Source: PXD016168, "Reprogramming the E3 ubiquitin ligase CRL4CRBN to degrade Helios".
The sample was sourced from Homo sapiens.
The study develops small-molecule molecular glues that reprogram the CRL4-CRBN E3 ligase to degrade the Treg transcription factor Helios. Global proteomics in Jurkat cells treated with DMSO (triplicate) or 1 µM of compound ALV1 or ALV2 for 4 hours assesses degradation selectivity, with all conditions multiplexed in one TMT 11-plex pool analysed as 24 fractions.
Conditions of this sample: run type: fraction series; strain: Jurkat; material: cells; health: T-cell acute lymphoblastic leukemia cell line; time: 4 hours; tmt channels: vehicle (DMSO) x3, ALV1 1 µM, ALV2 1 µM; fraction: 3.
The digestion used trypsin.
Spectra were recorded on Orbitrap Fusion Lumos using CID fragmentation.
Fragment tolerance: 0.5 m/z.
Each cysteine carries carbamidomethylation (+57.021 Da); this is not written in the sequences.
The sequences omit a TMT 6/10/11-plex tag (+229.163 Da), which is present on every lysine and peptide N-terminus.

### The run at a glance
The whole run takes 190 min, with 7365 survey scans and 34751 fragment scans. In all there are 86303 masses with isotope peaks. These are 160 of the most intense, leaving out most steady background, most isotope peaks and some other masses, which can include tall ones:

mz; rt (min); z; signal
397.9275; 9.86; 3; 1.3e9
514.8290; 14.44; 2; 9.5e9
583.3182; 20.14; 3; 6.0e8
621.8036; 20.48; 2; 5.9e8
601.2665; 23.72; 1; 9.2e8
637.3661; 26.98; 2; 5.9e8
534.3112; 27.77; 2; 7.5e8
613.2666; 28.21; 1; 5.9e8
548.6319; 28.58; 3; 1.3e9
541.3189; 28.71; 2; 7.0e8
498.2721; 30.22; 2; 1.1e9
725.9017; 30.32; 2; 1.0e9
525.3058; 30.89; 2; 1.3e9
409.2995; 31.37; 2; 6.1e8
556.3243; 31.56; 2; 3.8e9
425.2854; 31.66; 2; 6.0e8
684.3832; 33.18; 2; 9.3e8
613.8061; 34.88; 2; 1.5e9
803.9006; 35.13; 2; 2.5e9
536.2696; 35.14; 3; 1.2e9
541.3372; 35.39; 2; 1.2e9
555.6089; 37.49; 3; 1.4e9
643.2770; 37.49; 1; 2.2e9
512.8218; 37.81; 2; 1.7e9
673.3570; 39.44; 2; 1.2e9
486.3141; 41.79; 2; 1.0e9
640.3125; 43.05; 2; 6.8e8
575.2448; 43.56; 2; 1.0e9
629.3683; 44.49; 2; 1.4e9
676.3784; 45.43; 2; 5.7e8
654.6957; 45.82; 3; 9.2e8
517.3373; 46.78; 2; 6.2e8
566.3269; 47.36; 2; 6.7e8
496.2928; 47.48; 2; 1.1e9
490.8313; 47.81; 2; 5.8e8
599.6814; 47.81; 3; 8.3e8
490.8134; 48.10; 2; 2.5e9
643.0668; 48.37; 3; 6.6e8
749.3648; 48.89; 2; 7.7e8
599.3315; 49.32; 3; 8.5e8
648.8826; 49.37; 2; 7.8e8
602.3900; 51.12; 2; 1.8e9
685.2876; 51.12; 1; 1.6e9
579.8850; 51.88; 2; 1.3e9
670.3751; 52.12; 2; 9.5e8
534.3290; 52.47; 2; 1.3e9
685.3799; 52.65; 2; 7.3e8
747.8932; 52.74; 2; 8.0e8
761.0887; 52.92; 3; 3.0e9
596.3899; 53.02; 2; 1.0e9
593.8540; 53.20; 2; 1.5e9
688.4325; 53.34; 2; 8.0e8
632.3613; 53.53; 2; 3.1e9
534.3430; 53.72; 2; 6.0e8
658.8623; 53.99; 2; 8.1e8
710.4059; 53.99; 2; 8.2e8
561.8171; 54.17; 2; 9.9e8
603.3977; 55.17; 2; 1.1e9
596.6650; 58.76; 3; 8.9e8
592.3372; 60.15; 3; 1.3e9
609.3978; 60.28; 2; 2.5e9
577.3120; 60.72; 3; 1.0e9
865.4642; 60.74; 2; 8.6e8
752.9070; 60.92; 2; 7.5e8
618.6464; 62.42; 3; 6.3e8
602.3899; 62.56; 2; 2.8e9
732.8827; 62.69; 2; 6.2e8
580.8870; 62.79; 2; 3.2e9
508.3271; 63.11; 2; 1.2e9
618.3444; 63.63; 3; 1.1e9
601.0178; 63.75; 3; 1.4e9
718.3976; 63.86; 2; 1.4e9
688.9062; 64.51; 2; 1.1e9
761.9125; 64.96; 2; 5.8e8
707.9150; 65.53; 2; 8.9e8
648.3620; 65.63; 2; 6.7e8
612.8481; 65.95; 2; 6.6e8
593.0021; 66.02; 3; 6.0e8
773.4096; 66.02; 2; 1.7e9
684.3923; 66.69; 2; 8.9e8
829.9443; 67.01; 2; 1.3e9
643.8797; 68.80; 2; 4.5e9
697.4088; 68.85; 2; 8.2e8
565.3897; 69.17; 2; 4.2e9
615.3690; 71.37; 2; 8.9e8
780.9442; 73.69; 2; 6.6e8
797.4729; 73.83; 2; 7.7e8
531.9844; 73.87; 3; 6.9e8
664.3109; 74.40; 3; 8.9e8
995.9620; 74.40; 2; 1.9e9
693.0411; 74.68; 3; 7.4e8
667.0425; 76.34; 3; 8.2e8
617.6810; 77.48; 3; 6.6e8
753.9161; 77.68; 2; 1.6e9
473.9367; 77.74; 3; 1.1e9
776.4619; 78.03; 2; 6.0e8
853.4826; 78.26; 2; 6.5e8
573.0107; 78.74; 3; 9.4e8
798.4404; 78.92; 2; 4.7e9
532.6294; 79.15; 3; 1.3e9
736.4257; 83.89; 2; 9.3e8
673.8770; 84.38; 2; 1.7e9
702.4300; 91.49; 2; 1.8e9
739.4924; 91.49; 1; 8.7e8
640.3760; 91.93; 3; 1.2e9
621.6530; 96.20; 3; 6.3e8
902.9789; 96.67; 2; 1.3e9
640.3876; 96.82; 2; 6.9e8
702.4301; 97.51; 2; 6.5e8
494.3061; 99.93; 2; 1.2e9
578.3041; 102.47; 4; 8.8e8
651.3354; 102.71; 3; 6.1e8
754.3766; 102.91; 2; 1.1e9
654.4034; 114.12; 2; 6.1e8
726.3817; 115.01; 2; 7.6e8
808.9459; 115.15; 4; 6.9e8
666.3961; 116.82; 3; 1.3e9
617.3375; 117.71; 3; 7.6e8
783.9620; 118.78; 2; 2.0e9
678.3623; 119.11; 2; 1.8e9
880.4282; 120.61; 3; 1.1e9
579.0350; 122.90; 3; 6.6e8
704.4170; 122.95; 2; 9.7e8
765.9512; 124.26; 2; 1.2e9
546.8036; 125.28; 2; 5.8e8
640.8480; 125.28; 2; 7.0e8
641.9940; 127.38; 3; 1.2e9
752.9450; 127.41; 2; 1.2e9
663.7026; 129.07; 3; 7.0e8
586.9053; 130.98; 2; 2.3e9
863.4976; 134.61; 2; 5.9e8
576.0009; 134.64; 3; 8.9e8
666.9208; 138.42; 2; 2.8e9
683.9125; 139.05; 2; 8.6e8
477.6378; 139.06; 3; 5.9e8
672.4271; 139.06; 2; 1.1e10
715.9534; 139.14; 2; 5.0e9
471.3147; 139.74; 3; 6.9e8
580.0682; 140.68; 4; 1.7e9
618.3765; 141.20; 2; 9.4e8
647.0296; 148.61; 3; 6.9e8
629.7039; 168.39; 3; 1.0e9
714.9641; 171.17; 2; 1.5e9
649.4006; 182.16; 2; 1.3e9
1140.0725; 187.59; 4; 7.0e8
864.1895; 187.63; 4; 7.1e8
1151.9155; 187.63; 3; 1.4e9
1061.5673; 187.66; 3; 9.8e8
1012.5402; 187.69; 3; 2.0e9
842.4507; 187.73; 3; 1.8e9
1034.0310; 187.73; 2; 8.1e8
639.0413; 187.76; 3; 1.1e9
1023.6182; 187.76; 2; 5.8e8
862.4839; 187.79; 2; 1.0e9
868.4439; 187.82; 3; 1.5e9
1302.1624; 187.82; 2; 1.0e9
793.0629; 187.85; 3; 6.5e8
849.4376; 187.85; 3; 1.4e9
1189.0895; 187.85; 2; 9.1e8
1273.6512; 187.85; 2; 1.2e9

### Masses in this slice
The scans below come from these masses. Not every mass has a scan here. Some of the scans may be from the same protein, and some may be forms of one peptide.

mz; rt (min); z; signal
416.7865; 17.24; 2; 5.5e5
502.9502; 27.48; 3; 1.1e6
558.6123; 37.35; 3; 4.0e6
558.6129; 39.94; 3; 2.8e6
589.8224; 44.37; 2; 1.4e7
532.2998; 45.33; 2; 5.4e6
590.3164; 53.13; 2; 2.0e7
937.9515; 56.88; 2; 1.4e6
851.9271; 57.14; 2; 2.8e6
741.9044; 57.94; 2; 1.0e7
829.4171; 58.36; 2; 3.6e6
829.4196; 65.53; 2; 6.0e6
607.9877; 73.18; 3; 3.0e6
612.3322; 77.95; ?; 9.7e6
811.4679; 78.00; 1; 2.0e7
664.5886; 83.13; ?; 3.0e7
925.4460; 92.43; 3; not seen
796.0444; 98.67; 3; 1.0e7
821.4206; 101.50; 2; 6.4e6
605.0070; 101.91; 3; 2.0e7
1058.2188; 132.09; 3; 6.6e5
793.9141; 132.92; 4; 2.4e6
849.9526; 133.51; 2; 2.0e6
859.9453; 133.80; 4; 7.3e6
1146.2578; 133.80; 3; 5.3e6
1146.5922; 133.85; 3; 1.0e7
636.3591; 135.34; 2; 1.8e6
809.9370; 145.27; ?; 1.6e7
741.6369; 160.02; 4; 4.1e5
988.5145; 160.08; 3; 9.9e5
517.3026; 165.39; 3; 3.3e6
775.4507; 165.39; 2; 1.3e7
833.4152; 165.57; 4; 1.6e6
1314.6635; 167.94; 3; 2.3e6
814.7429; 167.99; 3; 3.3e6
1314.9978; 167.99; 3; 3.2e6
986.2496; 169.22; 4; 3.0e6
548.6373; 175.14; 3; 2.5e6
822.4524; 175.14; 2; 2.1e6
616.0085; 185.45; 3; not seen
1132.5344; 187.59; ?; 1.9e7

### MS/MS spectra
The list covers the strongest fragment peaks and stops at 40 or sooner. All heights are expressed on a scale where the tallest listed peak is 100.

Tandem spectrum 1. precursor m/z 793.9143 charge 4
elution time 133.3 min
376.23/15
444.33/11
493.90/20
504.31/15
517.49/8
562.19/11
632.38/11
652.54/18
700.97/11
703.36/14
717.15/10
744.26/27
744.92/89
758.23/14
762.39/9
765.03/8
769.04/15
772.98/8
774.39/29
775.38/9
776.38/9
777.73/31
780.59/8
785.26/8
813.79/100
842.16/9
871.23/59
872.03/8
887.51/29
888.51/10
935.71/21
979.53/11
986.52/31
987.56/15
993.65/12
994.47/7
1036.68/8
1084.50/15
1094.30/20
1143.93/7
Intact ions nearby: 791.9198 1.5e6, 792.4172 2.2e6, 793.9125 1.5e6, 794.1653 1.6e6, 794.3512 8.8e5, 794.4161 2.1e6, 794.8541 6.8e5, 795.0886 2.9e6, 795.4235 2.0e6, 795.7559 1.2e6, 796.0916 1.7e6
Candidate sequences:
* SN(+0.98)GTIALVDDSEDPGANVSNIQLQQK [high, 90%]
Protein: Coiled-coil domain-containing protein 91 (CCDC91, Q7Z6B0)
Matched peaks: y1 at 376.23; b7++ at 444.33; y6++ or b8++ at 493.90; y2 at 504.31; y3 at 632.38; y10++ at 700.97; b5 at 703.36; y12++ at 765.03; b6 or b13++ at 774.39; y13++ or b14-H2O++ at 813.79; y14++ at 871.23; b7 at 887.51; b7 iso1 at 888.51; y15++ at 935.71; b8 or y6 at 986.52; b18++ at 993.65; y17++ at 1036.68; b9-NH3 at 1084.50; y18++ or b20++ at 1094.30; y19++ at 1143.93

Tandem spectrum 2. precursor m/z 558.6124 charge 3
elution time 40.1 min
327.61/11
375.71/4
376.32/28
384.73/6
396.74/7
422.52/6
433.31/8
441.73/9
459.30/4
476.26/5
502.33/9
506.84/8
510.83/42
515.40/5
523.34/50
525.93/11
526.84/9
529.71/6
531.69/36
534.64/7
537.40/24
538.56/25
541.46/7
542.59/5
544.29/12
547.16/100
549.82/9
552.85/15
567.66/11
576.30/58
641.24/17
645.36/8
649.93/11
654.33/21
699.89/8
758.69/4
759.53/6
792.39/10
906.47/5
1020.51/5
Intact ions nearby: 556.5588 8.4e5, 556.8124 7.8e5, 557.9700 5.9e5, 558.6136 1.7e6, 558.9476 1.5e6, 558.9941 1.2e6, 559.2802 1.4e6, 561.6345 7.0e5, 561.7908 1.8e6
Candidate sequences:
* QTWM(+15.99)NNMM(+15.99)K [very high, 98%]
Protein: DNA topoisomerase 2-beta (TOP2B, Q02880)
Matched peaks: y3++ at 327.61; y4-H2O++ at 375.71; y1 at 376.32; y4++ at 384.73; b4++ at 396.74; y5++ at 441.73; b2 at 459.30; b6++ at 510.83; y6++ at 515.40; y2 at 523.34; precursor-H2O+++ at 552.85; b7++ at 576.30; b8-H2O++ or b8-NH3++ at 641.24; b3 at 645.36; b8++ or y8-H2O++ at 649.93; y3 at 654.33; b4 at 792.39; b5 at 906.47; b6 at 1020.51

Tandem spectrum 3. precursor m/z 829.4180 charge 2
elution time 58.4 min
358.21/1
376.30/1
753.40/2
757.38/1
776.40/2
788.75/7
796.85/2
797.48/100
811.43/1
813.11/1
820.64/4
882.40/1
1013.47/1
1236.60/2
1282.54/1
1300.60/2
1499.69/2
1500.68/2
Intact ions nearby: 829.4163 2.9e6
Candidate sequences:
* QTWMNNM(+15.99)MK [low, 45%]
* QTWMNNMM(+15.99)K [low, 40%]
The doubt is over which residue is modified.
Protein: DNA topoisomerase 2-beta (TOP2B, Q02880)
Matched peaks (best match): y1 at 376.30; b4 at 776.40; precursor-H2O++ at 820.64; y8 at 1300.60

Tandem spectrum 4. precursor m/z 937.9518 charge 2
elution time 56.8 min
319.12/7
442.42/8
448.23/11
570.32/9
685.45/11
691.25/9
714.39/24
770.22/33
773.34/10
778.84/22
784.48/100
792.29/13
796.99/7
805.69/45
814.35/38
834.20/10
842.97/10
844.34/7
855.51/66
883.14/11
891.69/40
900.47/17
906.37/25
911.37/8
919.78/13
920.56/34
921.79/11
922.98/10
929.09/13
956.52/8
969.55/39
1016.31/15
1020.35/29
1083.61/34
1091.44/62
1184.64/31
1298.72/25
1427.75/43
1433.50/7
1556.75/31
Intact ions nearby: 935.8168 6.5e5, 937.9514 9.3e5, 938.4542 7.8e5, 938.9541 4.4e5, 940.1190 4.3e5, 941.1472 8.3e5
Candidate sequences:
* LVQDVANNTNEEAGDG [very high, 99%]
Protein: 60 kDa heat shock protein, mitochondrial (HSPD1, P10809)
Matched peaks: y4 at 319.12; b2 at 442.42; y5 at 448.23; b3 at 570.32; b4 at 685.45; y7 at 691.25; b5 at 784.48; y8 at 792.29; b6 at 855.51; y9 at 906.37; precursor-H2O++ at 929.09; b7 at 969.55; y10 at 1020.35; b8 at 1083.61; y11 at 1091.44; b9 at 1184.64; b10 at 1298.72; b11 at 1427.75; y14 at 1433.50; b12 at 1556.75

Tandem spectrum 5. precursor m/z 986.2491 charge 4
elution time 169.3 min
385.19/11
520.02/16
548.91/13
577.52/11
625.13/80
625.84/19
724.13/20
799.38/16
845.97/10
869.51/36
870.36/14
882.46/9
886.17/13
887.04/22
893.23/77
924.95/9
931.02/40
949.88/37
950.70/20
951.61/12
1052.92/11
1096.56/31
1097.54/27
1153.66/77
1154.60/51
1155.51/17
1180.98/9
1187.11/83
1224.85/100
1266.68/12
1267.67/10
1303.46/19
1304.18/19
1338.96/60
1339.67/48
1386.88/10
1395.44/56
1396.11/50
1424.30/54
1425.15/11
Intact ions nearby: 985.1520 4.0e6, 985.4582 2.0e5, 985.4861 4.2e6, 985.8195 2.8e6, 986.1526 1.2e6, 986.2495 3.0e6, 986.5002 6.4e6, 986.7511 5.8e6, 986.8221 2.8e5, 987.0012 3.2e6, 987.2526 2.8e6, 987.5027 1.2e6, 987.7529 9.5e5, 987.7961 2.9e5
Candidate sequences:
* LSQQHSQPLPTGPGLEGFEEDGAALGPEAGEEVLPR [high, 90%]
Protein: Bromodomain-containing protein 1 (BRD1, O95696)
Matched peaks: y3 at 385.19; b7++ at 520.02; y10++ at 548.91; y11++ at 577.52; b9++ at 625.13; b11++ at 724.13; y7 at 799.38; a6 at 882.46; b15++ at 886.17; b18++ at 1052.92; y10 at 1096.56; y10 iso1 at 1097.54; y11 at 1153.66; y11 iso1 at 1154.60; y12 at 1266.68; b23++ at 1303.46; b24++ at 1338.96; b25++ at 1395.44

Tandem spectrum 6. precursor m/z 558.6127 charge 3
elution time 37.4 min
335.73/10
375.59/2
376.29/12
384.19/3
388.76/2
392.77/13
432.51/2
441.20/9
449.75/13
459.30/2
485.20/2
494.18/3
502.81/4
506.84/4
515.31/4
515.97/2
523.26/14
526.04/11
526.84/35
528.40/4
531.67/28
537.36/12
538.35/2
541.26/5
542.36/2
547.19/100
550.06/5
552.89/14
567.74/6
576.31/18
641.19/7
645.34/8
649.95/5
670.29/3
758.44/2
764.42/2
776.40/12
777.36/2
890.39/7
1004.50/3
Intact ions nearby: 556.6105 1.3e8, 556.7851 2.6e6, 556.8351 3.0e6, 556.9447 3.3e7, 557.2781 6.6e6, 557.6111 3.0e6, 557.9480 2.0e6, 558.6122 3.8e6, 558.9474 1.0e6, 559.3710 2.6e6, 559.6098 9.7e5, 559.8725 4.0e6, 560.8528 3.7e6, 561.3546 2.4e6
Same precursor as scan 2, but 3 min earlier. A modification may sit on another residue here, which would move the fragments between the two sites. The peaks in common include scan 2's b2, b3, b7++, y1, y2 and y6++.
Candidate sequences:
* QTWMNNM(+15.99)M(+15.99)K [very high, 99%]
Protein: DNA topoisomerase 2-beta (TOP2B, Q02880)
Matched peaks: y3++ at 335.73; y1 at 376.29; y4++ at 392.77; b2-H2O or y5-NH3++ at 441.20; y5++ at 449.75; b2 at 459.30; b6++ at 502.81; y6++ at 515.31; y2 at 523.26; precursor-H2O+++ at 552.89; b7++ at 576.31; b3 at 645.34; y3 at 670.29; b4 at 776.40; b4 iso1 at 777.36; b5 at 890.39; b6 at 1004.50

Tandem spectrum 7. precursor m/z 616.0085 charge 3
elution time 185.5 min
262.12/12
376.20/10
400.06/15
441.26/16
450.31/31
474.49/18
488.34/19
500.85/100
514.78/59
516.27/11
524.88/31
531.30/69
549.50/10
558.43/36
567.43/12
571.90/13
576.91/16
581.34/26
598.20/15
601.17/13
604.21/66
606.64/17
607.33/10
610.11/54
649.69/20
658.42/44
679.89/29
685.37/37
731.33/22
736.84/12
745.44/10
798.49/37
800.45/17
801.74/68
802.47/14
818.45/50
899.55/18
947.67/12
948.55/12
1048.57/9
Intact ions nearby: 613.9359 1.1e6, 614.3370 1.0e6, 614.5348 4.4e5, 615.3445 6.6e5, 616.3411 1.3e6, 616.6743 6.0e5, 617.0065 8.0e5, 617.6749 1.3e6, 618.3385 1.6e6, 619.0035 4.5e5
Candidate sequences:
* GLMPGLT(-18.01)FSNELISR [moderate, 65%]
* GLMPGLTFS(-18.01)NELISR [very low, 5%]
* other [very low, 30%]
The doubt is over which residue is modified.
Protein: Ribonucleoside-diphosphate reductase subunit M2 (RRM2, P31350) (or a close relative), if the peptide is right
Matched peaks (best match): y2 at 262.12; b7++ at 441.26; y8-H2O++ at 474.49; y4 at 488.34; b8++ at 514.78; y9++ at 524.88; b3 at 531.30; b9-H2O++ at 549.50; b9++ at 558.43; y10++ at 581.34; y12++ at 658.42; b11++ at 679.89; b5 at 685.37; y6 at 731.33; b12++ at 736.84; b6 at 798.49; y7-H2O at 800.45; y7 at 818.45; y9 at 1048.57

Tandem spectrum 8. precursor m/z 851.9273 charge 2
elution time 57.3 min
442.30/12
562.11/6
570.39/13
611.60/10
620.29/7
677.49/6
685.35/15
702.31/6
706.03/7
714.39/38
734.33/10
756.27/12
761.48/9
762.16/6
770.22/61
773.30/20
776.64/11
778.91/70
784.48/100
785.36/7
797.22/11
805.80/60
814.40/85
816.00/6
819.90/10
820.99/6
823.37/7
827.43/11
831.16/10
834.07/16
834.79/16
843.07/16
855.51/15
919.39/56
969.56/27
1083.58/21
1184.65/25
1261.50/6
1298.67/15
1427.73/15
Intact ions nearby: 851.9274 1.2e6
Compared with scan 4, this peptide measures about 172.05 Da lighter. Recurring here: that scan's b4, b5, b6, b7, b8, b9, b10 and b11. Shifted by that mass: that scan's y8 to 620.29 (y6 here), y9 to 734.33 (y7 here), y11 to 919.39 (y9 here), y14 to 1261.50 (y12 here).
Candidate sequences:
* LVQDVANNTNEEAG [very high, 99%]
Protein: 60 kDa heat shock protein, mitochondrial (HSPD1, P10809)
Matched peaks: b2 at 442.30; b3 at 570.39; y6 at 620.29; b4 at 685.35; y7 at 734.33; b5 at 784.48; b5 iso1 at 785.36; a6 at 827.43; precursor-H2O++ at 843.07; b6 at 855.51; y9 at 919.39; b7 at 969.56; b8 at 1083.58; b9 at 1184.65; y12 at 1261.50; b10 at 1298.67; b11 at 1427.73

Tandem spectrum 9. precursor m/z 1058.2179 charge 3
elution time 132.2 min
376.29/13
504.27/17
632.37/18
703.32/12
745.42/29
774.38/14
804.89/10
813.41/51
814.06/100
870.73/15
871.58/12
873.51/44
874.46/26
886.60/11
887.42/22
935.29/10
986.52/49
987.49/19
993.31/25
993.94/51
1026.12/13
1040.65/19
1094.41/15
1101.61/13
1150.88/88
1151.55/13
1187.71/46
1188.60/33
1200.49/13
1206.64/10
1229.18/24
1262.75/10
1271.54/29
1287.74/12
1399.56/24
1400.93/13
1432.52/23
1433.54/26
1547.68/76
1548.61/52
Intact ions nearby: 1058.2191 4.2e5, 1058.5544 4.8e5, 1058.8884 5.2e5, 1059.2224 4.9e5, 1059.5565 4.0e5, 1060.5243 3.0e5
Same neutral mass as scan 1, in a different charge state. Shared peaks include scan 1's b5, b7, b18++, y1, y2, y3 and y14++.
Candidate sequences:
* SN(+0.98)GTIALVDDSEDPGANVSNIQLQQK [high, 90%]
Protein: Coiled-coil domain-containing protein 91 (CCDC91, Q7Z6B0)
Matched peaks: y1 at 376.29; y2 at 504.27; y3 at 632.37; b5 at 703.32; y4 at 745.42; b6 at 774.38; y13-NH3++ or y13-H2O++ at 804.89; y13++ at 813.41; y14++ at 870.73; y5 at 873.51; y5 iso1 at 874.46; b7 at 887.42; b8 or y6 at 986.52; b18++ at 993.94; y18++ or b20++ at 1094.41; b9 at 1101.61; b21++ at 1150.88; y8 at 1187.71; y8 iso1 at 1188.60; y20++ at 1200.49; b23++ at 1271.54; b25++ at 1399.56; y10 at 1400.93; b12 at 1432.52; b12 iso1 at 1433.54; b13 at 1547.68; b13 iso1 at 1548.61

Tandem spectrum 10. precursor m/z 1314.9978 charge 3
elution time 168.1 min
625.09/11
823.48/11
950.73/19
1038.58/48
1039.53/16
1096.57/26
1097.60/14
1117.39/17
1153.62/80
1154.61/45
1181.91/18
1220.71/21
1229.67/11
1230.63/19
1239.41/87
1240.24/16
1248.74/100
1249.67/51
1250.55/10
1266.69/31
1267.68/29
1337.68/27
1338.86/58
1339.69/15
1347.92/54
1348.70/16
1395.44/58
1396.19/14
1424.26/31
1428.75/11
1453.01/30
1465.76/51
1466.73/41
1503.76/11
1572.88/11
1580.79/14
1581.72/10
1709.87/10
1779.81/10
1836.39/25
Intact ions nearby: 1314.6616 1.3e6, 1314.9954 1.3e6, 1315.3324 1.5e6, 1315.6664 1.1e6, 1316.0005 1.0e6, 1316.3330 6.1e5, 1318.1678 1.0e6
Candidate sequences:
* LSQQHSQPLPTGPGLEGFEEDGAALGPEAGEEVLPR at M+1 [high, 85%]
* other [very low, 15%]
Protein: Bromodomain-containing protein 1 (BRD1, O95696)
Matched peaks: b9++ at 625.09; b5 at 823.48; b16++ at 950.73; b7 at 1038.58; b7 iso1 at 1039.53; y10 at 1096.57; y10 iso1 at 1097.60; b19++ at 1117.39; y11 at 1153.62; y11 iso1 at 1154.61; b20++ at 1181.91; b21++ at 1239.41; b9 or y25++ at 1248.74; y12 at 1266.69; y13 at 1337.68; b24++ at 1338.86; y27++ at 1347.92; b25++ at 1395.44; b11-H2O at 1428.75; y29++ at 1453.01; y15 at 1465.76; y15 iso1 at 1466.73; b12 at 1503.76; y16 at 1580.79; y16 iso1 at 1581.72; y17 at 1709.87; b33++ at 1779.81; b34++ at 1836.39

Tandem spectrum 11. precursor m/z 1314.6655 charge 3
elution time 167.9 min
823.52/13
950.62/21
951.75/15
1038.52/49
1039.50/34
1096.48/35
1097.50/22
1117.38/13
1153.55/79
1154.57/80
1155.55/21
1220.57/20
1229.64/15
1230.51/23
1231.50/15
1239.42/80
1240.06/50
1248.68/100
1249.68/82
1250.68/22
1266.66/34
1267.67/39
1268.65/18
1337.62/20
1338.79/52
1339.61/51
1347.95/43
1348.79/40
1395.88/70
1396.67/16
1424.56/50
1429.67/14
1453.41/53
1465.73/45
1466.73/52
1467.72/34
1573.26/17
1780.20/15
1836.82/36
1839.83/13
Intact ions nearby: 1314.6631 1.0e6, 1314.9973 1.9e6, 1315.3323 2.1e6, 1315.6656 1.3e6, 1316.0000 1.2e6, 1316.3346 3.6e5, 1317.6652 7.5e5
Same neutral mass as scan 5, at another charge. Recurring here: that scan's b24++, y10, y11 and y12.
Candidate sequences:
* LSQQHSQPLPTGPGLEGFEEDGAALGPEAGEEVLPR [high, 90%]
Protein: Bromodomain-containing protein 1 (BRD1, O95696)
Matched peaks: b5 at 823.52; b16++ at 950.62; b7 at 1038.52; b7 iso1 at 1039.50; y10 at 1096.48; y10 iso1 at 1097.50; b19++ at 1117.38; y11 at 1153.55; y24++ or a9 at 1220.57; b21++ at 1239.42; b9 or y25++ at 1248.68; y12 at 1266.66; b22++ at 1267.67; y13 at 1337.62; b24++ at 1338.79; y27++ at 1347.95; b11-NH3 at 1429.67; y15 at 1465.73

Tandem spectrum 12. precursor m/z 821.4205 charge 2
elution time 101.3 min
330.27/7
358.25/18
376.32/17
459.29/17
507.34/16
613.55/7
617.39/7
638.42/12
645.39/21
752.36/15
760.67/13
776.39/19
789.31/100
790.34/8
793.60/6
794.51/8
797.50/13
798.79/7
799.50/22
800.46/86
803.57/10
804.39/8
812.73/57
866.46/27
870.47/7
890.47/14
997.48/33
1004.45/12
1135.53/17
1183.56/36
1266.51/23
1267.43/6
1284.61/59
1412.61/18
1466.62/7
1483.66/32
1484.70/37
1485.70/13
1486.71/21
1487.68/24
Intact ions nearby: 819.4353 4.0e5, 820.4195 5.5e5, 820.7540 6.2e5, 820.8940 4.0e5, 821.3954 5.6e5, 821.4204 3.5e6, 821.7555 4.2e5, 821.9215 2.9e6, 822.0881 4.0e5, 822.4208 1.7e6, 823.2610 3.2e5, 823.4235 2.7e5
Relative to scan 2, this peptide measures about 31.99 Da lighter. The peaks in common include that scan's b2, b3 and y1.
Candidate sequences:
* QTWMNNMMK [very high, 99%]
Protein: DNA topoisomerase 2-beta (TOP2B, Q02880)
Matched peaks: a1 at 330.27; b1 at 358.25; y1 at 376.32; b2 at 459.29; y2 at 507.34; a3 at 617.39; y3 at 638.42; b3 at 645.39; y4 at 752.36; b4 at 776.39; precursor-H2O++ at 812.73; y5 at 866.46; b5 at 890.47; y6 at 997.48; b6 at 1004.45; b7 at 1135.53; y7 at 1183.56; b8 at 1266.51; b8 iso1 at 1267.43; y8 at 1284.61

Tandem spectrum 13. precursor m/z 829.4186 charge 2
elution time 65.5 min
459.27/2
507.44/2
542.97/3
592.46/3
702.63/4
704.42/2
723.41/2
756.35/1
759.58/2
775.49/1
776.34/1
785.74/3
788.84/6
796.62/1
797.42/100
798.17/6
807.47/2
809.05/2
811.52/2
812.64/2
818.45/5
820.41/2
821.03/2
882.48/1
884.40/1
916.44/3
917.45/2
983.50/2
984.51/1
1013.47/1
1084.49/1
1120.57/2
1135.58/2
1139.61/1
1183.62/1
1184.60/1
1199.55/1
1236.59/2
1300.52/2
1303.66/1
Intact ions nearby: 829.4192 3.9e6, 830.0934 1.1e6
Candidate sequences:
* QTWMNNM(+15.99)MK [low, 50%]
* QTWMNNMM(+15.99)K [very low, 35%]
The doubt is over which residue is modified.
Protein: DNA topoisomerase 2-beta (TOP2B, Q02880)
Matched peaks (best match): precursor-H2O++ at 820.41; y8 at 1300.52

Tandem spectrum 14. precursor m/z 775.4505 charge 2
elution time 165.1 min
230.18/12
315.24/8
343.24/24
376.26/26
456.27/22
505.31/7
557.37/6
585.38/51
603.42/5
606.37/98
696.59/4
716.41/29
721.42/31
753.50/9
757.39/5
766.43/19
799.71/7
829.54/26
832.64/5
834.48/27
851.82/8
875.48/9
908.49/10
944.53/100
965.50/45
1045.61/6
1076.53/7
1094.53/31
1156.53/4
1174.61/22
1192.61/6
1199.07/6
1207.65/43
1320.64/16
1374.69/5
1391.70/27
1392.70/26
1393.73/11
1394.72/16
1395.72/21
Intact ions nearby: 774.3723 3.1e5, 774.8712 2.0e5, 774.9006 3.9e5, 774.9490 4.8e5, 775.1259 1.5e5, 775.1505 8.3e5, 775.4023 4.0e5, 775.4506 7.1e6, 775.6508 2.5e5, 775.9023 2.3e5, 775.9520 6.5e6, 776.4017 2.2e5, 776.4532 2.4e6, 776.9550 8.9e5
Candidate sequences:
* LLEMLDTEK [very high, 99%]
Protein: Coiled-coil domain-containing protein 91 (CCDC91, Q7Z6B0)
Matched peaks: a1 at 315.24; b1 at 343.24; y1 at 376.26; b2 at 456.27; y2 at 505.31; a3 at 557.37; b3 at 585.38; y3 at 606.37; b4 at 716.41; y4 at 721.42; precursor-H2O++ at 766.43; b5 at 829.54; y5 at 834.48; b6 at 944.53; y6 at 965.50; b7 at 1045.61; y7-H2O at 1076.53; y7 at 1094.53; b8-H2O at 1156.53; b8 at 1174.61; y8 at 1207.65

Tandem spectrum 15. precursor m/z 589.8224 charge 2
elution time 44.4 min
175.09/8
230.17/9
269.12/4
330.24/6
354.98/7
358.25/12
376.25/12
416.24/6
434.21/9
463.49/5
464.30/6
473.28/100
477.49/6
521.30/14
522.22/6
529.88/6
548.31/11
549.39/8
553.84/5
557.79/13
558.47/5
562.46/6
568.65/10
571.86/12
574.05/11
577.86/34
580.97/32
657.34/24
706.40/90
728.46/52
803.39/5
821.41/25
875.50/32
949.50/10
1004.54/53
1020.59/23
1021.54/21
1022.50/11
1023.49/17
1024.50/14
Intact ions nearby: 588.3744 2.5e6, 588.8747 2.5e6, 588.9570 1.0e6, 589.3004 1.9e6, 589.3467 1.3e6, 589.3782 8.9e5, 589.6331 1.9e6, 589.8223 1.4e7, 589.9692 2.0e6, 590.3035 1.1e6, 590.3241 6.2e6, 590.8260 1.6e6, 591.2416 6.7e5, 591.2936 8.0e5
Candidate sequences:
* QDLAAFER [very high, 99%]
Protein: D-2-hydroxyglutarate dehydrogenase, mitochondrial (D2HGDH, Q8N465)
Matched peaks: y1 at 175.09; a1 at 330.24; b1 at 358.25; y3-NH3 at 434.21; b2 at 473.28; a3 at 558.47; precursor-H2O++ at 580.97; b4 at 657.34; y6 at 706.40; b5 at 728.46; y7-H2O at 803.39; y7 at 821.41; b6 at 875.50; b7 at 1004.54

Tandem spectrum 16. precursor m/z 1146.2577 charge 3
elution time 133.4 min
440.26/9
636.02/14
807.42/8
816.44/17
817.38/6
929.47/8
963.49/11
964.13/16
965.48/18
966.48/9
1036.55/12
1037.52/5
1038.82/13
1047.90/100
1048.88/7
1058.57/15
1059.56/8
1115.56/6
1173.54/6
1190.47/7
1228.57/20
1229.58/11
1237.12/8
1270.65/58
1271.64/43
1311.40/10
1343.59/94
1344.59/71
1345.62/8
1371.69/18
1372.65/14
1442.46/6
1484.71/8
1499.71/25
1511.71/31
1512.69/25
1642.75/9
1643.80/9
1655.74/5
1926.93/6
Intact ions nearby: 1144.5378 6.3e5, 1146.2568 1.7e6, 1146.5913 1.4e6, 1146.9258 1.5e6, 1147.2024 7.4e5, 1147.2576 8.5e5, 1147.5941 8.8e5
Candidate sequences:
* EENVDIEGLDPAPSVSALTPHAGTGPVNPPAR [very high, 99%]
Protein: Vacuolar protein sorting-associated protein 72 homolog (VPS72, Q15906)
Matched peaks: y4 at 440.26; y13++ at 636.02; y8 at 807.42; b5 at 816.44; b5 iso1 at 817.38; b6 at 929.47; y20++ at 963.49; y10 at 965.48; y10 iso1 at 966.48; y11 at 1036.55; y11 iso1 at 1037.52; y22++ at 1047.90; b7 at 1058.57; b7 iso1 at 1059.56; b8 at 1115.56; y12 at 1173.54; y25++ at 1190.47; b9 at 1228.57; b9 iso1 at 1229.58; b22++ at 1237.12; y13 at 1270.65; y13 iso1 at 1271.64; y27++ at 1311.40; b10 at 1343.59; b10 iso1 at 1344.59; y14 at 1371.69; y14 iso1 at 1372.65; b27++ at 1442.46; y15 at 1484.71; b28++ at 1499.71; b12 at 1511.71; b12 iso1 at 1512.69; y17 at 1642.75; y17 iso1 at 1643.80

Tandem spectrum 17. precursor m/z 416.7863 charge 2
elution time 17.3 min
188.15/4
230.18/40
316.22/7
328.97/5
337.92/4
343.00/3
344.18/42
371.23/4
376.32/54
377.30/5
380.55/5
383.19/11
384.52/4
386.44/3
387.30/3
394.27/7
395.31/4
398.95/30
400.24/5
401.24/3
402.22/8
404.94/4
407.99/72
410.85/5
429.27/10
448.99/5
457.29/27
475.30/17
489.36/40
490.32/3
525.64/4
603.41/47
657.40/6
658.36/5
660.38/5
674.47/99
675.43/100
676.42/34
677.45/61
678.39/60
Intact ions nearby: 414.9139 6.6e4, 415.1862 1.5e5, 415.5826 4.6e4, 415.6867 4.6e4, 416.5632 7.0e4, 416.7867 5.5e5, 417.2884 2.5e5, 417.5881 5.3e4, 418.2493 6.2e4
Candidate sequences: unassigned

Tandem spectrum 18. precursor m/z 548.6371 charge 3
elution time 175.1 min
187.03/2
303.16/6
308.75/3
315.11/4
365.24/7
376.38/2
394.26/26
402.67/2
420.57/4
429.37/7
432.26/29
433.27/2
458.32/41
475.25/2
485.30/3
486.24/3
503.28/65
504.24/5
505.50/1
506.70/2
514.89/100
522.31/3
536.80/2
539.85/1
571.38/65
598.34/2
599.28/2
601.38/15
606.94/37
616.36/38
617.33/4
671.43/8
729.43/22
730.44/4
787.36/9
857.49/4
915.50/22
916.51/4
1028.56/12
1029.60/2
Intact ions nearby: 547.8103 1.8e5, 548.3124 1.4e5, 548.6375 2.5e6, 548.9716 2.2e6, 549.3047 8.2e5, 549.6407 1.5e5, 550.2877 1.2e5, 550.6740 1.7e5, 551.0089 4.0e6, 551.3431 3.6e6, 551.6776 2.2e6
Candidate sequences:
* EELWQLLAEQR [very high, 99%]
Protein: tRNA-splicing endonuclease subunit Sen54 (TSEN54, Q7Z6J9)
Matched peaks: y2 at 303.16; y5++ at 308.75; y6++ at 365.24; b4++ at 394.26; y7++ at 429.37; y3 at 432.26; y3 iso1 at 433.27; b5++ at 458.32; y4-H2O at 485.30; y4 at 503.28; y4 iso1 at 504.24; b6++ at 514.89; y8++ at 522.31; b7++ at 571.38; b3 at 601.38; b8++ at 606.94; y5 at 616.36; y5 iso1 at 617.33; b9++ at 671.43; y6 at 729.43; y6 iso1 at 730.44; b4 at 787.36; y7 at 857.49; b5 at 915.50; b5 iso1 at 916.51; b6 at 1028.56; b6 iso1 at 1029.60

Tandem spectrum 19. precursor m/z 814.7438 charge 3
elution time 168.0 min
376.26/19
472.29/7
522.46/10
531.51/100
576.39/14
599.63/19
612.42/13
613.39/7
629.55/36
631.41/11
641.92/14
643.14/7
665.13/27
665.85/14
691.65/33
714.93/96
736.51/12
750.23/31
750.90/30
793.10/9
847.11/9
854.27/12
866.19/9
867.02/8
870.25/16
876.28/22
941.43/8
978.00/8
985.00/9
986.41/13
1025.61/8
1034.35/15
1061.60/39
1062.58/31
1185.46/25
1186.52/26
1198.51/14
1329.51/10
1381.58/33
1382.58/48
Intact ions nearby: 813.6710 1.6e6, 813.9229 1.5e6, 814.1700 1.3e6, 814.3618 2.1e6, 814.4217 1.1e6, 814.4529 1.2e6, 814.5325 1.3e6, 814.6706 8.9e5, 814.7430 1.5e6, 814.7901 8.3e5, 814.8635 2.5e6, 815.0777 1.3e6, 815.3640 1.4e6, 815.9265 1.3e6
Candidate sequences:
* M(+15.99)CISGFDEPVPDLCSLK [high, 90%]
Protein: tRNA-splicing endonuclease subunit Sen54 (TSEN54, Q7Z6J9)
Matched peaks: y1 at 376.26; y2-NH3 at 472.29; y7++ at 531.51; y3 at 576.39; y9++ at 629.55; b9++ at 641.92; b10++ at 691.65; y4 at 736.51; b13++ at 854.27; b6 at 941.43; b16++ at 1034.35; y7 at 1061.60; y7 iso1 at 1062.58; b8 at 1185.46; b10 at 1381.58

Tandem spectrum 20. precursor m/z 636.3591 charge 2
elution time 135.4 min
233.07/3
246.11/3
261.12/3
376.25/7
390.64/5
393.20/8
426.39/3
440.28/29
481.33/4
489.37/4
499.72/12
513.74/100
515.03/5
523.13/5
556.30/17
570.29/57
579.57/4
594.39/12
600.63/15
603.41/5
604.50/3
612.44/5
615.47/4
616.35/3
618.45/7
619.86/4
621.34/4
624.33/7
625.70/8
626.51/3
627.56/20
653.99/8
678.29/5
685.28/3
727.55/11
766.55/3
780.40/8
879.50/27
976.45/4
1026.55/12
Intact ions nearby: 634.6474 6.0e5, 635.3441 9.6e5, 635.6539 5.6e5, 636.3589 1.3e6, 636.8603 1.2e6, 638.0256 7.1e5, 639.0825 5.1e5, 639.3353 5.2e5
Candidate sequences:
* NHIWVFIN [very high, 99%]
Protein: DNA topoisomerase 2-beta (TOP2B, Q02880)
Matched peaks: y2 at 246.11; y3-NH3 at 376.25; y3 at 393.20; b5++ at 440.28; b2 at 481.33; b6++ at 513.74; b7++ at 570.29; b3 at 594.39; precursor-H2O++ at 627.56; y5 at 678.29; b4 at 780.40; b5 at 879.50; b6 at 1026.55

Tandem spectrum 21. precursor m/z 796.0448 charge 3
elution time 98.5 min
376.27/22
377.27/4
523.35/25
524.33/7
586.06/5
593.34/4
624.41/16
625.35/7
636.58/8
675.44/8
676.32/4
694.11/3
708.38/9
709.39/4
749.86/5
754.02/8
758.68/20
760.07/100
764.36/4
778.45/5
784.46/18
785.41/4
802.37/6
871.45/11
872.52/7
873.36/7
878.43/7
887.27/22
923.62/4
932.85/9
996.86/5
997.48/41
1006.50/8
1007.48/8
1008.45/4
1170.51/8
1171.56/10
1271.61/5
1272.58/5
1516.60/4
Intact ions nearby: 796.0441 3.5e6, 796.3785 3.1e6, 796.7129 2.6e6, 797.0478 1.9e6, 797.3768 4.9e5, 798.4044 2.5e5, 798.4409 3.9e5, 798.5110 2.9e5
Candidate sequences: no confident match

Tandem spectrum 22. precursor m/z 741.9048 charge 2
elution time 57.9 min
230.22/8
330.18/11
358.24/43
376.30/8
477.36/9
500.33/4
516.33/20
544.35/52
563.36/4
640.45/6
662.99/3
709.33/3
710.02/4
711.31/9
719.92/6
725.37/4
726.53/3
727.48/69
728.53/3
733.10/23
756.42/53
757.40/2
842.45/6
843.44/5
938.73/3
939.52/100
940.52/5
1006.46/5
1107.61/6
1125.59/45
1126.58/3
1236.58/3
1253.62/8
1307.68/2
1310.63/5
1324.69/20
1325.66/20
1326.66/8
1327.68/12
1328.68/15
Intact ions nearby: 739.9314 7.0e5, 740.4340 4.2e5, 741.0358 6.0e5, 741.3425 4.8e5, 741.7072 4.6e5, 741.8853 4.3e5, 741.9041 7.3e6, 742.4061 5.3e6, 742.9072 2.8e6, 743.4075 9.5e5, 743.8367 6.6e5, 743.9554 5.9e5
Candidate sequences:
* QWPDSYTK [very high, 99%]
Protein: Glucoside xylosyltransferase 2 (GXYLT2, A0PJZ3)
Matched peaks: a1 at 330.18; b1 at 358.24; y1 at 376.30; y2 at 477.36; a2 at 516.33; b2 at 544.35; y7++ at 563.36; y3 at 640.45; y4-H2O at 709.33; y4 at 727.48; y4 iso1 at 728.53; precursor-H2O++ at 733.10; b4 at 756.42; b4 iso1 at 757.40; y5 at 842.45; b5 at 843.44; y6 at 939.52; y6 iso1 at 940.52; b6 at 1006.46; y7 at 1125.59; y7 iso1 at 1126.58

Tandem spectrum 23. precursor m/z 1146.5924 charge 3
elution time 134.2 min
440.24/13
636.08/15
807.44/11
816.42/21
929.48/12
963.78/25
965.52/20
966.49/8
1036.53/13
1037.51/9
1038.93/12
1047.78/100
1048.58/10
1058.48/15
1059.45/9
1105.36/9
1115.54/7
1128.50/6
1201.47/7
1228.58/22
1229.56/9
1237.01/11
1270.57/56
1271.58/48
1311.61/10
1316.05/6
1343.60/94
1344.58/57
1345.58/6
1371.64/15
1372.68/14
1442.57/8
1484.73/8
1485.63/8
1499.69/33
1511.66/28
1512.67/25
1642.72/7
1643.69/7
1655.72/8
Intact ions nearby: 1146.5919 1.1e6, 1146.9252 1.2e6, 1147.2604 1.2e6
Candidate sequences:
* EENVDIEGLDPAPSVSALTPHAGTGPVNPPAR at M+1 [very high, 99%]
Protein: Vacuolar protein sorting-associated protein 72 homolog (VPS72, Q15906)
Matched peaks: y4 at 440.24; y13++ at 636.08; y8 at 807.44; b5 at 816.42; b6 at 929.48; y20++ at 963.78; y10 at 965.52; y10 iso1 at 966.49; y11 at 1036.53; y11 iso1 at 1037.51; y22++ at 1047.78; b7 at 1058.48; b7 iso1 at 1059.45; y23++ at 1105.36; b8 at 1115.54; b21++ at 1201.47; b9 at 1228.58; b9 iso1 at 1229.56; b22++ at 1237.01; y13 at 1270.57; y13 iso1 at 1271.58; y27++ at 1311.61; b24++ at 1316.05; b10 at 1343.60; b10 iso1 at 1344.58; y14 at 1371.64; y14 iso1 at 1372.68; b27++ at 1442.57; y15 at 1484.73; y15 iso1 at 1485.63; b28++ at 1499.69; b12 at 1511.66; b12 iso1 at 1512.67; y17 at 1642.72; y17 iso1 at 1643.69

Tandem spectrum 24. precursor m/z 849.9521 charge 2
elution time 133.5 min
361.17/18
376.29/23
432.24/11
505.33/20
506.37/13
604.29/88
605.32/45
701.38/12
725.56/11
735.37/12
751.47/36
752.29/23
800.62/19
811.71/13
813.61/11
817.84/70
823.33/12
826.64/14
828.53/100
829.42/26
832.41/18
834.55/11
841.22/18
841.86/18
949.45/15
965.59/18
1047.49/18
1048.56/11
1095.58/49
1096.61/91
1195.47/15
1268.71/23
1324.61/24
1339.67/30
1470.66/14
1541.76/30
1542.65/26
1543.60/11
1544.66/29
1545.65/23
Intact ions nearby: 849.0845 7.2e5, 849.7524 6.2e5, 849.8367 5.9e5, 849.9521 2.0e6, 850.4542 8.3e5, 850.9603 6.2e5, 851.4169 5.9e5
Candidate sequences:
* MAGDFVNMVEK [very high, 99%]
Protein: 60 kDa heat shock protein, mitochondrial (HSPD1, P10809)
Matched peaks: b1 at 361.17; y1 at 376.29; b2 at 432.24; y2 at 505.33; b4 or y3 at 604.29; y4 at 735.37; b5 at 751.47; b5 iso1 at 752.29; b6-H2O or y5-NH3 at 832.41; precursor-H2O++ at 841.22; y7 at 1095.58

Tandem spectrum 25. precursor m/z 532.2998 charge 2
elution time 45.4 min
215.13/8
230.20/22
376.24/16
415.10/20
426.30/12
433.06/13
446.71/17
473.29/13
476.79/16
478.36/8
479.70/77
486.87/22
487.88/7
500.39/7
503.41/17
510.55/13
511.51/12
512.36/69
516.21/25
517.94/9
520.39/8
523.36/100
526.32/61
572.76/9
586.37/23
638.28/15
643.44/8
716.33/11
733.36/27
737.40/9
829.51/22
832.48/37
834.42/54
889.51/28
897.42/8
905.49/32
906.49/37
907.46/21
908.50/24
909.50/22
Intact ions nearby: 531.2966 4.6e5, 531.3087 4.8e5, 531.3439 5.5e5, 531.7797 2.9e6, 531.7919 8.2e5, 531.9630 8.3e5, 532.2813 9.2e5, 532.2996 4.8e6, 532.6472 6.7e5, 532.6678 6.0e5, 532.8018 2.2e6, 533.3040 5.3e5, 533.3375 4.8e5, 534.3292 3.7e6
Candidate sequences:
* PVCFVGR [very high, 99%]
Protein: Replication protein A 14 kDa subunit (RPA3, P35244)
Matched peaks: y2-NH3 at 215.13; b2 at 426.30; y4 at 478.36; precursor-H2O++ at 523.36; b3 at 586.37; y5 at 638.28; b4 at 733.36; y6 at 737.40; b5 at 832.48; b6 at 889.51

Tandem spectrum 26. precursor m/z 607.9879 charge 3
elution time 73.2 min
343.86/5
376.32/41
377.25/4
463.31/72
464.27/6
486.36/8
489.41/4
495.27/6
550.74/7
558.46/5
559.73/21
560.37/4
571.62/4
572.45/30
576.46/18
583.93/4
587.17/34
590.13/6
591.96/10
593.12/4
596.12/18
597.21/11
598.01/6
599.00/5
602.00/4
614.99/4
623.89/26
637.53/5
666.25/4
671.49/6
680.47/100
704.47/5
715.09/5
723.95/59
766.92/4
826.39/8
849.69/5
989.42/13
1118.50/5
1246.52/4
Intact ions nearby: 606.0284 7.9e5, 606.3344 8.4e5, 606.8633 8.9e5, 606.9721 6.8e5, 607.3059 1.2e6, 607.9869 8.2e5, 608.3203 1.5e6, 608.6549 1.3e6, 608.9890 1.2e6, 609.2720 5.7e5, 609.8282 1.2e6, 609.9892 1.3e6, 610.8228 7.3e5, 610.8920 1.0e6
Candidate sequences:
* YMSNTYEQLSK [very high, 99%]
Protein: Ubiquitin carboxyl-terminal hydrolase 4 (USP4, Q13107)
Matched peaks: y1 at 376.32; y1 iso1 at 377.25; y2 at 463.31; y2 iso1 at 464.27; b6-H2O++ at 486.36; b6++ at 495.27; b7-H2O++ at 550.74; y3-H2O at 558.46; b7++ at 559.73; y3 at 576.46; precursor-H2O+++ at 602.00; b8++ at 623.89; b9-H2O++ at 671.49; b9++ at 680.47; y4 at 704.47; b10++ at 723.95; b5 at 826.39; b6 at 989.42; b7 at 1118.50; b8 at 1246.52

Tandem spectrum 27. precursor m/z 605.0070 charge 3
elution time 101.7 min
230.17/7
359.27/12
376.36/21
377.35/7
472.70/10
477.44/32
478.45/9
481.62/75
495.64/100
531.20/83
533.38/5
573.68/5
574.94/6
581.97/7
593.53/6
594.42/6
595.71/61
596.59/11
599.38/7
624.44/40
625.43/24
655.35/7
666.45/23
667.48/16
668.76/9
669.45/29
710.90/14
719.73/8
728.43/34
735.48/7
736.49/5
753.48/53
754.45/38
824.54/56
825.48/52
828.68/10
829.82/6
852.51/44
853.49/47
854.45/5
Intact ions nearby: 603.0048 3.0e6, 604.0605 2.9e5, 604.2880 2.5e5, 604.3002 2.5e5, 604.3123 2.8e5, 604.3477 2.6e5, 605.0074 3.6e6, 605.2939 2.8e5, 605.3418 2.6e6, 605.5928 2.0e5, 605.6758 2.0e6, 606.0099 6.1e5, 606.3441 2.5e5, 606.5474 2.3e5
Candidate sequences:
* EPPLWHAEFTK [very high, 99%]
Protein: RanBP2-like and GRIP domain-containing protein 4 (RGPD4, Q7Z3J3) (or a close relative)
Matched peaks: b1 at 359.27; y1 at 376.36; y2 at 477.44; y2 iso1 at 478.45; y6++ at 481.62; b6++ at 495.64; b7++ at 531.20; b8++ at 595.71; y3 at 624.44; b4 at 666.45; b9++ at 668.76; y4-H2O at 735.48; y4 at 753.48; y5 at 824.54; b5 at 852.51

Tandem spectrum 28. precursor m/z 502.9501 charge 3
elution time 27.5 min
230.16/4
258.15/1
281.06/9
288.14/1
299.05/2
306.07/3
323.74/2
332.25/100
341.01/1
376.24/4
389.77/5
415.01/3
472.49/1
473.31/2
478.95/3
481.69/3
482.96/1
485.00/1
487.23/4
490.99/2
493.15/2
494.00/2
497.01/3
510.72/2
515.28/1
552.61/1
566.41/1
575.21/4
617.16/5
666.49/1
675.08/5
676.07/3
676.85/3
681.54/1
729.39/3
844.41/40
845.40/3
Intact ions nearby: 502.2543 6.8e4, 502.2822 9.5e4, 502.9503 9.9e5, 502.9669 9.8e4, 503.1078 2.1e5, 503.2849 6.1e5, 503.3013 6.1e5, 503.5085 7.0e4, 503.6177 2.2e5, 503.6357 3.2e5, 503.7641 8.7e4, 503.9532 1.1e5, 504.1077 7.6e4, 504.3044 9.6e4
Candidate sequences:
* QELEDMRK [high, 90%]
Protein: Coiled-coil domain-containing protein 91 (CCDC91, Q7Z6B0)
Matched peaks: y3++ at 332.25; y1 at 376.24; y4++ at 389.77; b2 at 487.23; precursor-H2O+++ at 497.01; y7++ at 575.21; b4 at 729.39; b5 at 844.41; b5 iso1 at 845.40

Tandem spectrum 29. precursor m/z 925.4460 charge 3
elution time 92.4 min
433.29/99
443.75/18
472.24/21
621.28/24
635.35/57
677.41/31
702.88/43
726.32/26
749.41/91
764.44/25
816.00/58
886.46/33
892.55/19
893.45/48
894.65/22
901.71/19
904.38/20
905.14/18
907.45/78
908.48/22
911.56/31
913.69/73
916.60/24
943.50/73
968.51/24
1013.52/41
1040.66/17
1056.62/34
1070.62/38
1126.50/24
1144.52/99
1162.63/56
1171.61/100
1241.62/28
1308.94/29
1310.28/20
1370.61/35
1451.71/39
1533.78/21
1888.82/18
Candidate sequences: not identified

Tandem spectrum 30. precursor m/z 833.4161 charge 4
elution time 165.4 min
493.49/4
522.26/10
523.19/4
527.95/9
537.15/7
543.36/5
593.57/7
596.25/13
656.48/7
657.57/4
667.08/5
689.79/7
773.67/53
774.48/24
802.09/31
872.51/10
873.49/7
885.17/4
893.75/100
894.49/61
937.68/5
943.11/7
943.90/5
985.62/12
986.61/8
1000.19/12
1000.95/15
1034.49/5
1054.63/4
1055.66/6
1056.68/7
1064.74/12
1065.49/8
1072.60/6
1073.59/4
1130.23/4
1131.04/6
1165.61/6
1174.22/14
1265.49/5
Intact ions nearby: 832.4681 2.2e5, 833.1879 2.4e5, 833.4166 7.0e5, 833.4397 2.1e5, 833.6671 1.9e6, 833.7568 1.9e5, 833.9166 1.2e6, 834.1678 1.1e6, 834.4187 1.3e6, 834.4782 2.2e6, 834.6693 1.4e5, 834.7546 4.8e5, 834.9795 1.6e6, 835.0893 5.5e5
Candidate sequences:
* SLLLTDISMENVPMDTYPIHHGDPSYR [high, 90%]
Protein: Neurofibromin (NF1, P21359)
Matched peaks: y4 at 522.26; y4 iso1 at 523.19; b3 at 543.36; y15+++ at 596.25; b4 at 656.48; b12++ at 773.67; b6 at 872.51; b6 iso1 at 873.49; y15++ at 893.75; y16++ at 943.11; b7 at 985.62; b7 iso1 at 986.61; y17++ at 1000.19; b8-H2O at 1054.63; y18++ at 1064.74; b8 at 1072.60; b8 iso1 at 1073.59; y19++ at 1130.23

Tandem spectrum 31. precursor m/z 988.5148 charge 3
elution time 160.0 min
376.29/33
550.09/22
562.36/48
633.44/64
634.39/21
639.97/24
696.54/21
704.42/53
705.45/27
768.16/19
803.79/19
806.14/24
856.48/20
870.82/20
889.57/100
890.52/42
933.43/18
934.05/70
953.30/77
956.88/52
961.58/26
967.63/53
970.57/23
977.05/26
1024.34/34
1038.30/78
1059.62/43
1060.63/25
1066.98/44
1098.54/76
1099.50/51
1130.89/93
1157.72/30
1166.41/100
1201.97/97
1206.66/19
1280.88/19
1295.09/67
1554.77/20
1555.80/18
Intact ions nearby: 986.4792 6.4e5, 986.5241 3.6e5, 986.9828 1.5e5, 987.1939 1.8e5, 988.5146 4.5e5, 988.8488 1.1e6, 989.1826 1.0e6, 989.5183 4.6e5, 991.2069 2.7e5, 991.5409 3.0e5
Candidate sequences:
* HQDVFNQPTLNSFM(+15.99)GLGQAAWK [very high, 99%]
Protein: Fumarylacetoacetase (FAH, P16930)
Matched peaks: y1 at 376.29; b7++ at 550.09; y2 at 562.36; y3 at 633.44; y3 iso1 at 634.39; b9-H2O++ at 639.97; b10-H2O++ at 696.54; y4 at 704.42; b12++ at 806.14; b5 at 856.48; b13-H2O++ or b13-NH3++ at 870.82; y6 at 889.57; y6 iso1 at 890.52; y15++ at 933.43; b14++ at 953.30; b6 at 970.57; b16++ at 1038.30; y8 at 1059.62; y8 iso1 at 1060.63; b17++ at 1066.98; b7 at 1098.54; b7 iso1 at 1099.50; b18++ at 1130.89; b19++ at 1166.41; b20++ at 1201.97; y9 at 1206.66; b21++ at 1295.09; y12 at 1554.77; y12 iso1 at 1555.80

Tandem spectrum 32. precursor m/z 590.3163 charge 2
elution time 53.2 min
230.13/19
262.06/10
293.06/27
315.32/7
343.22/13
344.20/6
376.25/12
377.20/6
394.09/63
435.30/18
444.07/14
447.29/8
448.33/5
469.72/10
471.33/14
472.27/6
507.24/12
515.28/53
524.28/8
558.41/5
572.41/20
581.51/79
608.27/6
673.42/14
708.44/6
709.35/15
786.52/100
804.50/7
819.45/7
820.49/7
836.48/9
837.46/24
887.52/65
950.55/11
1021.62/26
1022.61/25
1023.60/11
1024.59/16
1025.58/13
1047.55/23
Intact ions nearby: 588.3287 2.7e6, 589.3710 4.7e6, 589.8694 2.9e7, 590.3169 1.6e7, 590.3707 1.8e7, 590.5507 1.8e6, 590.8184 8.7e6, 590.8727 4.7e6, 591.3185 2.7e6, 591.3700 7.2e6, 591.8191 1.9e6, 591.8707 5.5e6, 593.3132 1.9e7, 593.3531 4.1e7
Candidate sequences:
* LQTTLTCN [very high, 99%]
Protein: DNA topoisomerase 2-beta (TOP2B, Q02880)
Matched peaks: y2 at 293.06; a1 at 315.32; b1 at 343.22; y3 at 394.09; b2 at 471.33; b2 iso1 at 472.27; y4 at 507.24; b3 at 572.41; precursor-H2O++ at 581.51; y5 at 608.27; b4 at 673.42; y6 at 709.35; b5 at 786.52; y7-H2O at 819.45; y7-NH3 at 820.49; y7 at 837.46; b6 at 887.52; b7 at 1047.55

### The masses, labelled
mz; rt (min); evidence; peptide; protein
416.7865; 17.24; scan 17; unknown; -
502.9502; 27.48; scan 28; QELEDMRK; CCDC91
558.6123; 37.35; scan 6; QTWMNNM(+15.99)M(+15.99)K; TOP2B
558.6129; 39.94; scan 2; QTWM(+15.99)NNMM(+15.99)K; TOP2B
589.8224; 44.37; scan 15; QDLAAFER; D2HGDH
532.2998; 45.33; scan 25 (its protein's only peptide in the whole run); PVCFVGR; RPA3 (rests on one peptide)
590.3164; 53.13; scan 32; LQTTLTCN; TOP2B
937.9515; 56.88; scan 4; LVQDVANNTNEEAGDG; HSPD1
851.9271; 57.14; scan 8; LVQDVANNTNEEAG; HSPD1
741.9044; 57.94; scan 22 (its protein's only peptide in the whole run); QWPDSYTK; GXYLT2 (rests on one peptide)
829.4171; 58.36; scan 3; QTWMNNM(+15.99)MK (site uncertain); TOP2B
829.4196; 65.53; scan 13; QTWMNNM(+15.99)MK (site uncertain); TOP2B
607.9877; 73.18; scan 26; YMSNTYEQLSK; USP4
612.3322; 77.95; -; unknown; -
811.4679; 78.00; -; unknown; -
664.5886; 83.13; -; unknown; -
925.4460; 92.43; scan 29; unknown; -
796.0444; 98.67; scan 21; unknown; -
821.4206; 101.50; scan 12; QTWMNNMMK; TOP2B
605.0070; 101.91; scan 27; EPPLWHAEFTK; RGPD4 (or a close relative)
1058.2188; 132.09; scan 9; SN(+0.98)GTIALVDDSEDPGANVSNIQLQQK; CCDC91
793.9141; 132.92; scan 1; SN(+0.98)GTIALVDDSEDPGANVSNIQLQQK; CCDC91
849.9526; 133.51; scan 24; MAGDFVNMVEK; HSPD1
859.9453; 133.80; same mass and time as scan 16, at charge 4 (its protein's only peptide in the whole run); EENVDIEGLDPAPSVSALTPHAGTGPVNPPAR; VPS72 (rests on one peptide)
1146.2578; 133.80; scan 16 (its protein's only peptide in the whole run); EENVDIEGLDPAPSVSALTPHAGTGPVNPPAR; VPS72 (rests on one peptide)
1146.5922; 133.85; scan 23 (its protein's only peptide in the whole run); EENVDIEGLDPAPSVSALTPHAGTGPVNPPAR at M+1; VPS72 (rests on one peptide)
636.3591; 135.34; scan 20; NHIWVFIN; TOP2B
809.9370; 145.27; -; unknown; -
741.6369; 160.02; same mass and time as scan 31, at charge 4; HQDVFNQPTLNSFM(+15.99)GLGQAAWK; FAH
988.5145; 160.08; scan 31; HQDVFNQPTLNSFM(+15.99)GLGQAAWK; FAH
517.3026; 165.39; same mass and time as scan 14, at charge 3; LLEMLDTEK; CCDC91
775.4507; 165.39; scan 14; LLEMLDTEK; CCDC91
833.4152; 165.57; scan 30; SLLLTDISMENVPMDTYPIHHGDPSYR; NF1
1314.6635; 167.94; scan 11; LSQQHSQPLPTGPGLEGFEEDGAALGPEAGEEVLPR; BRD1
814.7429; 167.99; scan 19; M(+15.99)CISGFDEPVPDLCSLK; TSEN54
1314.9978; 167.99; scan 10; LSQQHSQPLPTGPGLEGFEEDGAALGPEAGEEVLPR at M+1; BRD1
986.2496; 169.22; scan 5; LSQQHSQPLPTGPGLEGFEEDGAALGPEAGEEVLPR; BRD1
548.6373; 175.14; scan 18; EELWQLLAEQR; TSEN54
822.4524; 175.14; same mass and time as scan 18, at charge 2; EELWQLLAEQR; TSEN54
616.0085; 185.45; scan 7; GLMPGLT(-18.01)FSNELISR (uncertain); RRM2 (or a close relative), if the peptide is right
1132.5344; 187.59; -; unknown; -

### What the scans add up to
- Scans 1, 9, 14 and 28: 3 peptides of Coiled-coil domain-containing protein 91 (CCDC91, Q7Z6B0). These scans cover residues 112-137, 197-204 and 258-266 of its 441 residues.
- Scans 2, 3, 6, 12, 13, 20 and 32: 3 peptides of DNA topoisomerase 2-beta (TOP2B, Q02880). These scans cover residues 213-221, 379-386 and 1012-1019 of its 1626 residues.
- Scans 4, 8 and 24: 3 peptides of 60 kDa heat shock protein, mitochondrial (HSPD1, P10809). These scans cover residues 97-112 and 506-516 of its 573 residues.
- Scans 18 and 19: 2 peptides of tRNA-splicing endonuclease subunit Sen54 (TSEN54, Q7Z6J9). These scans cover residues 60-70 and 473-489 of its 526 residues.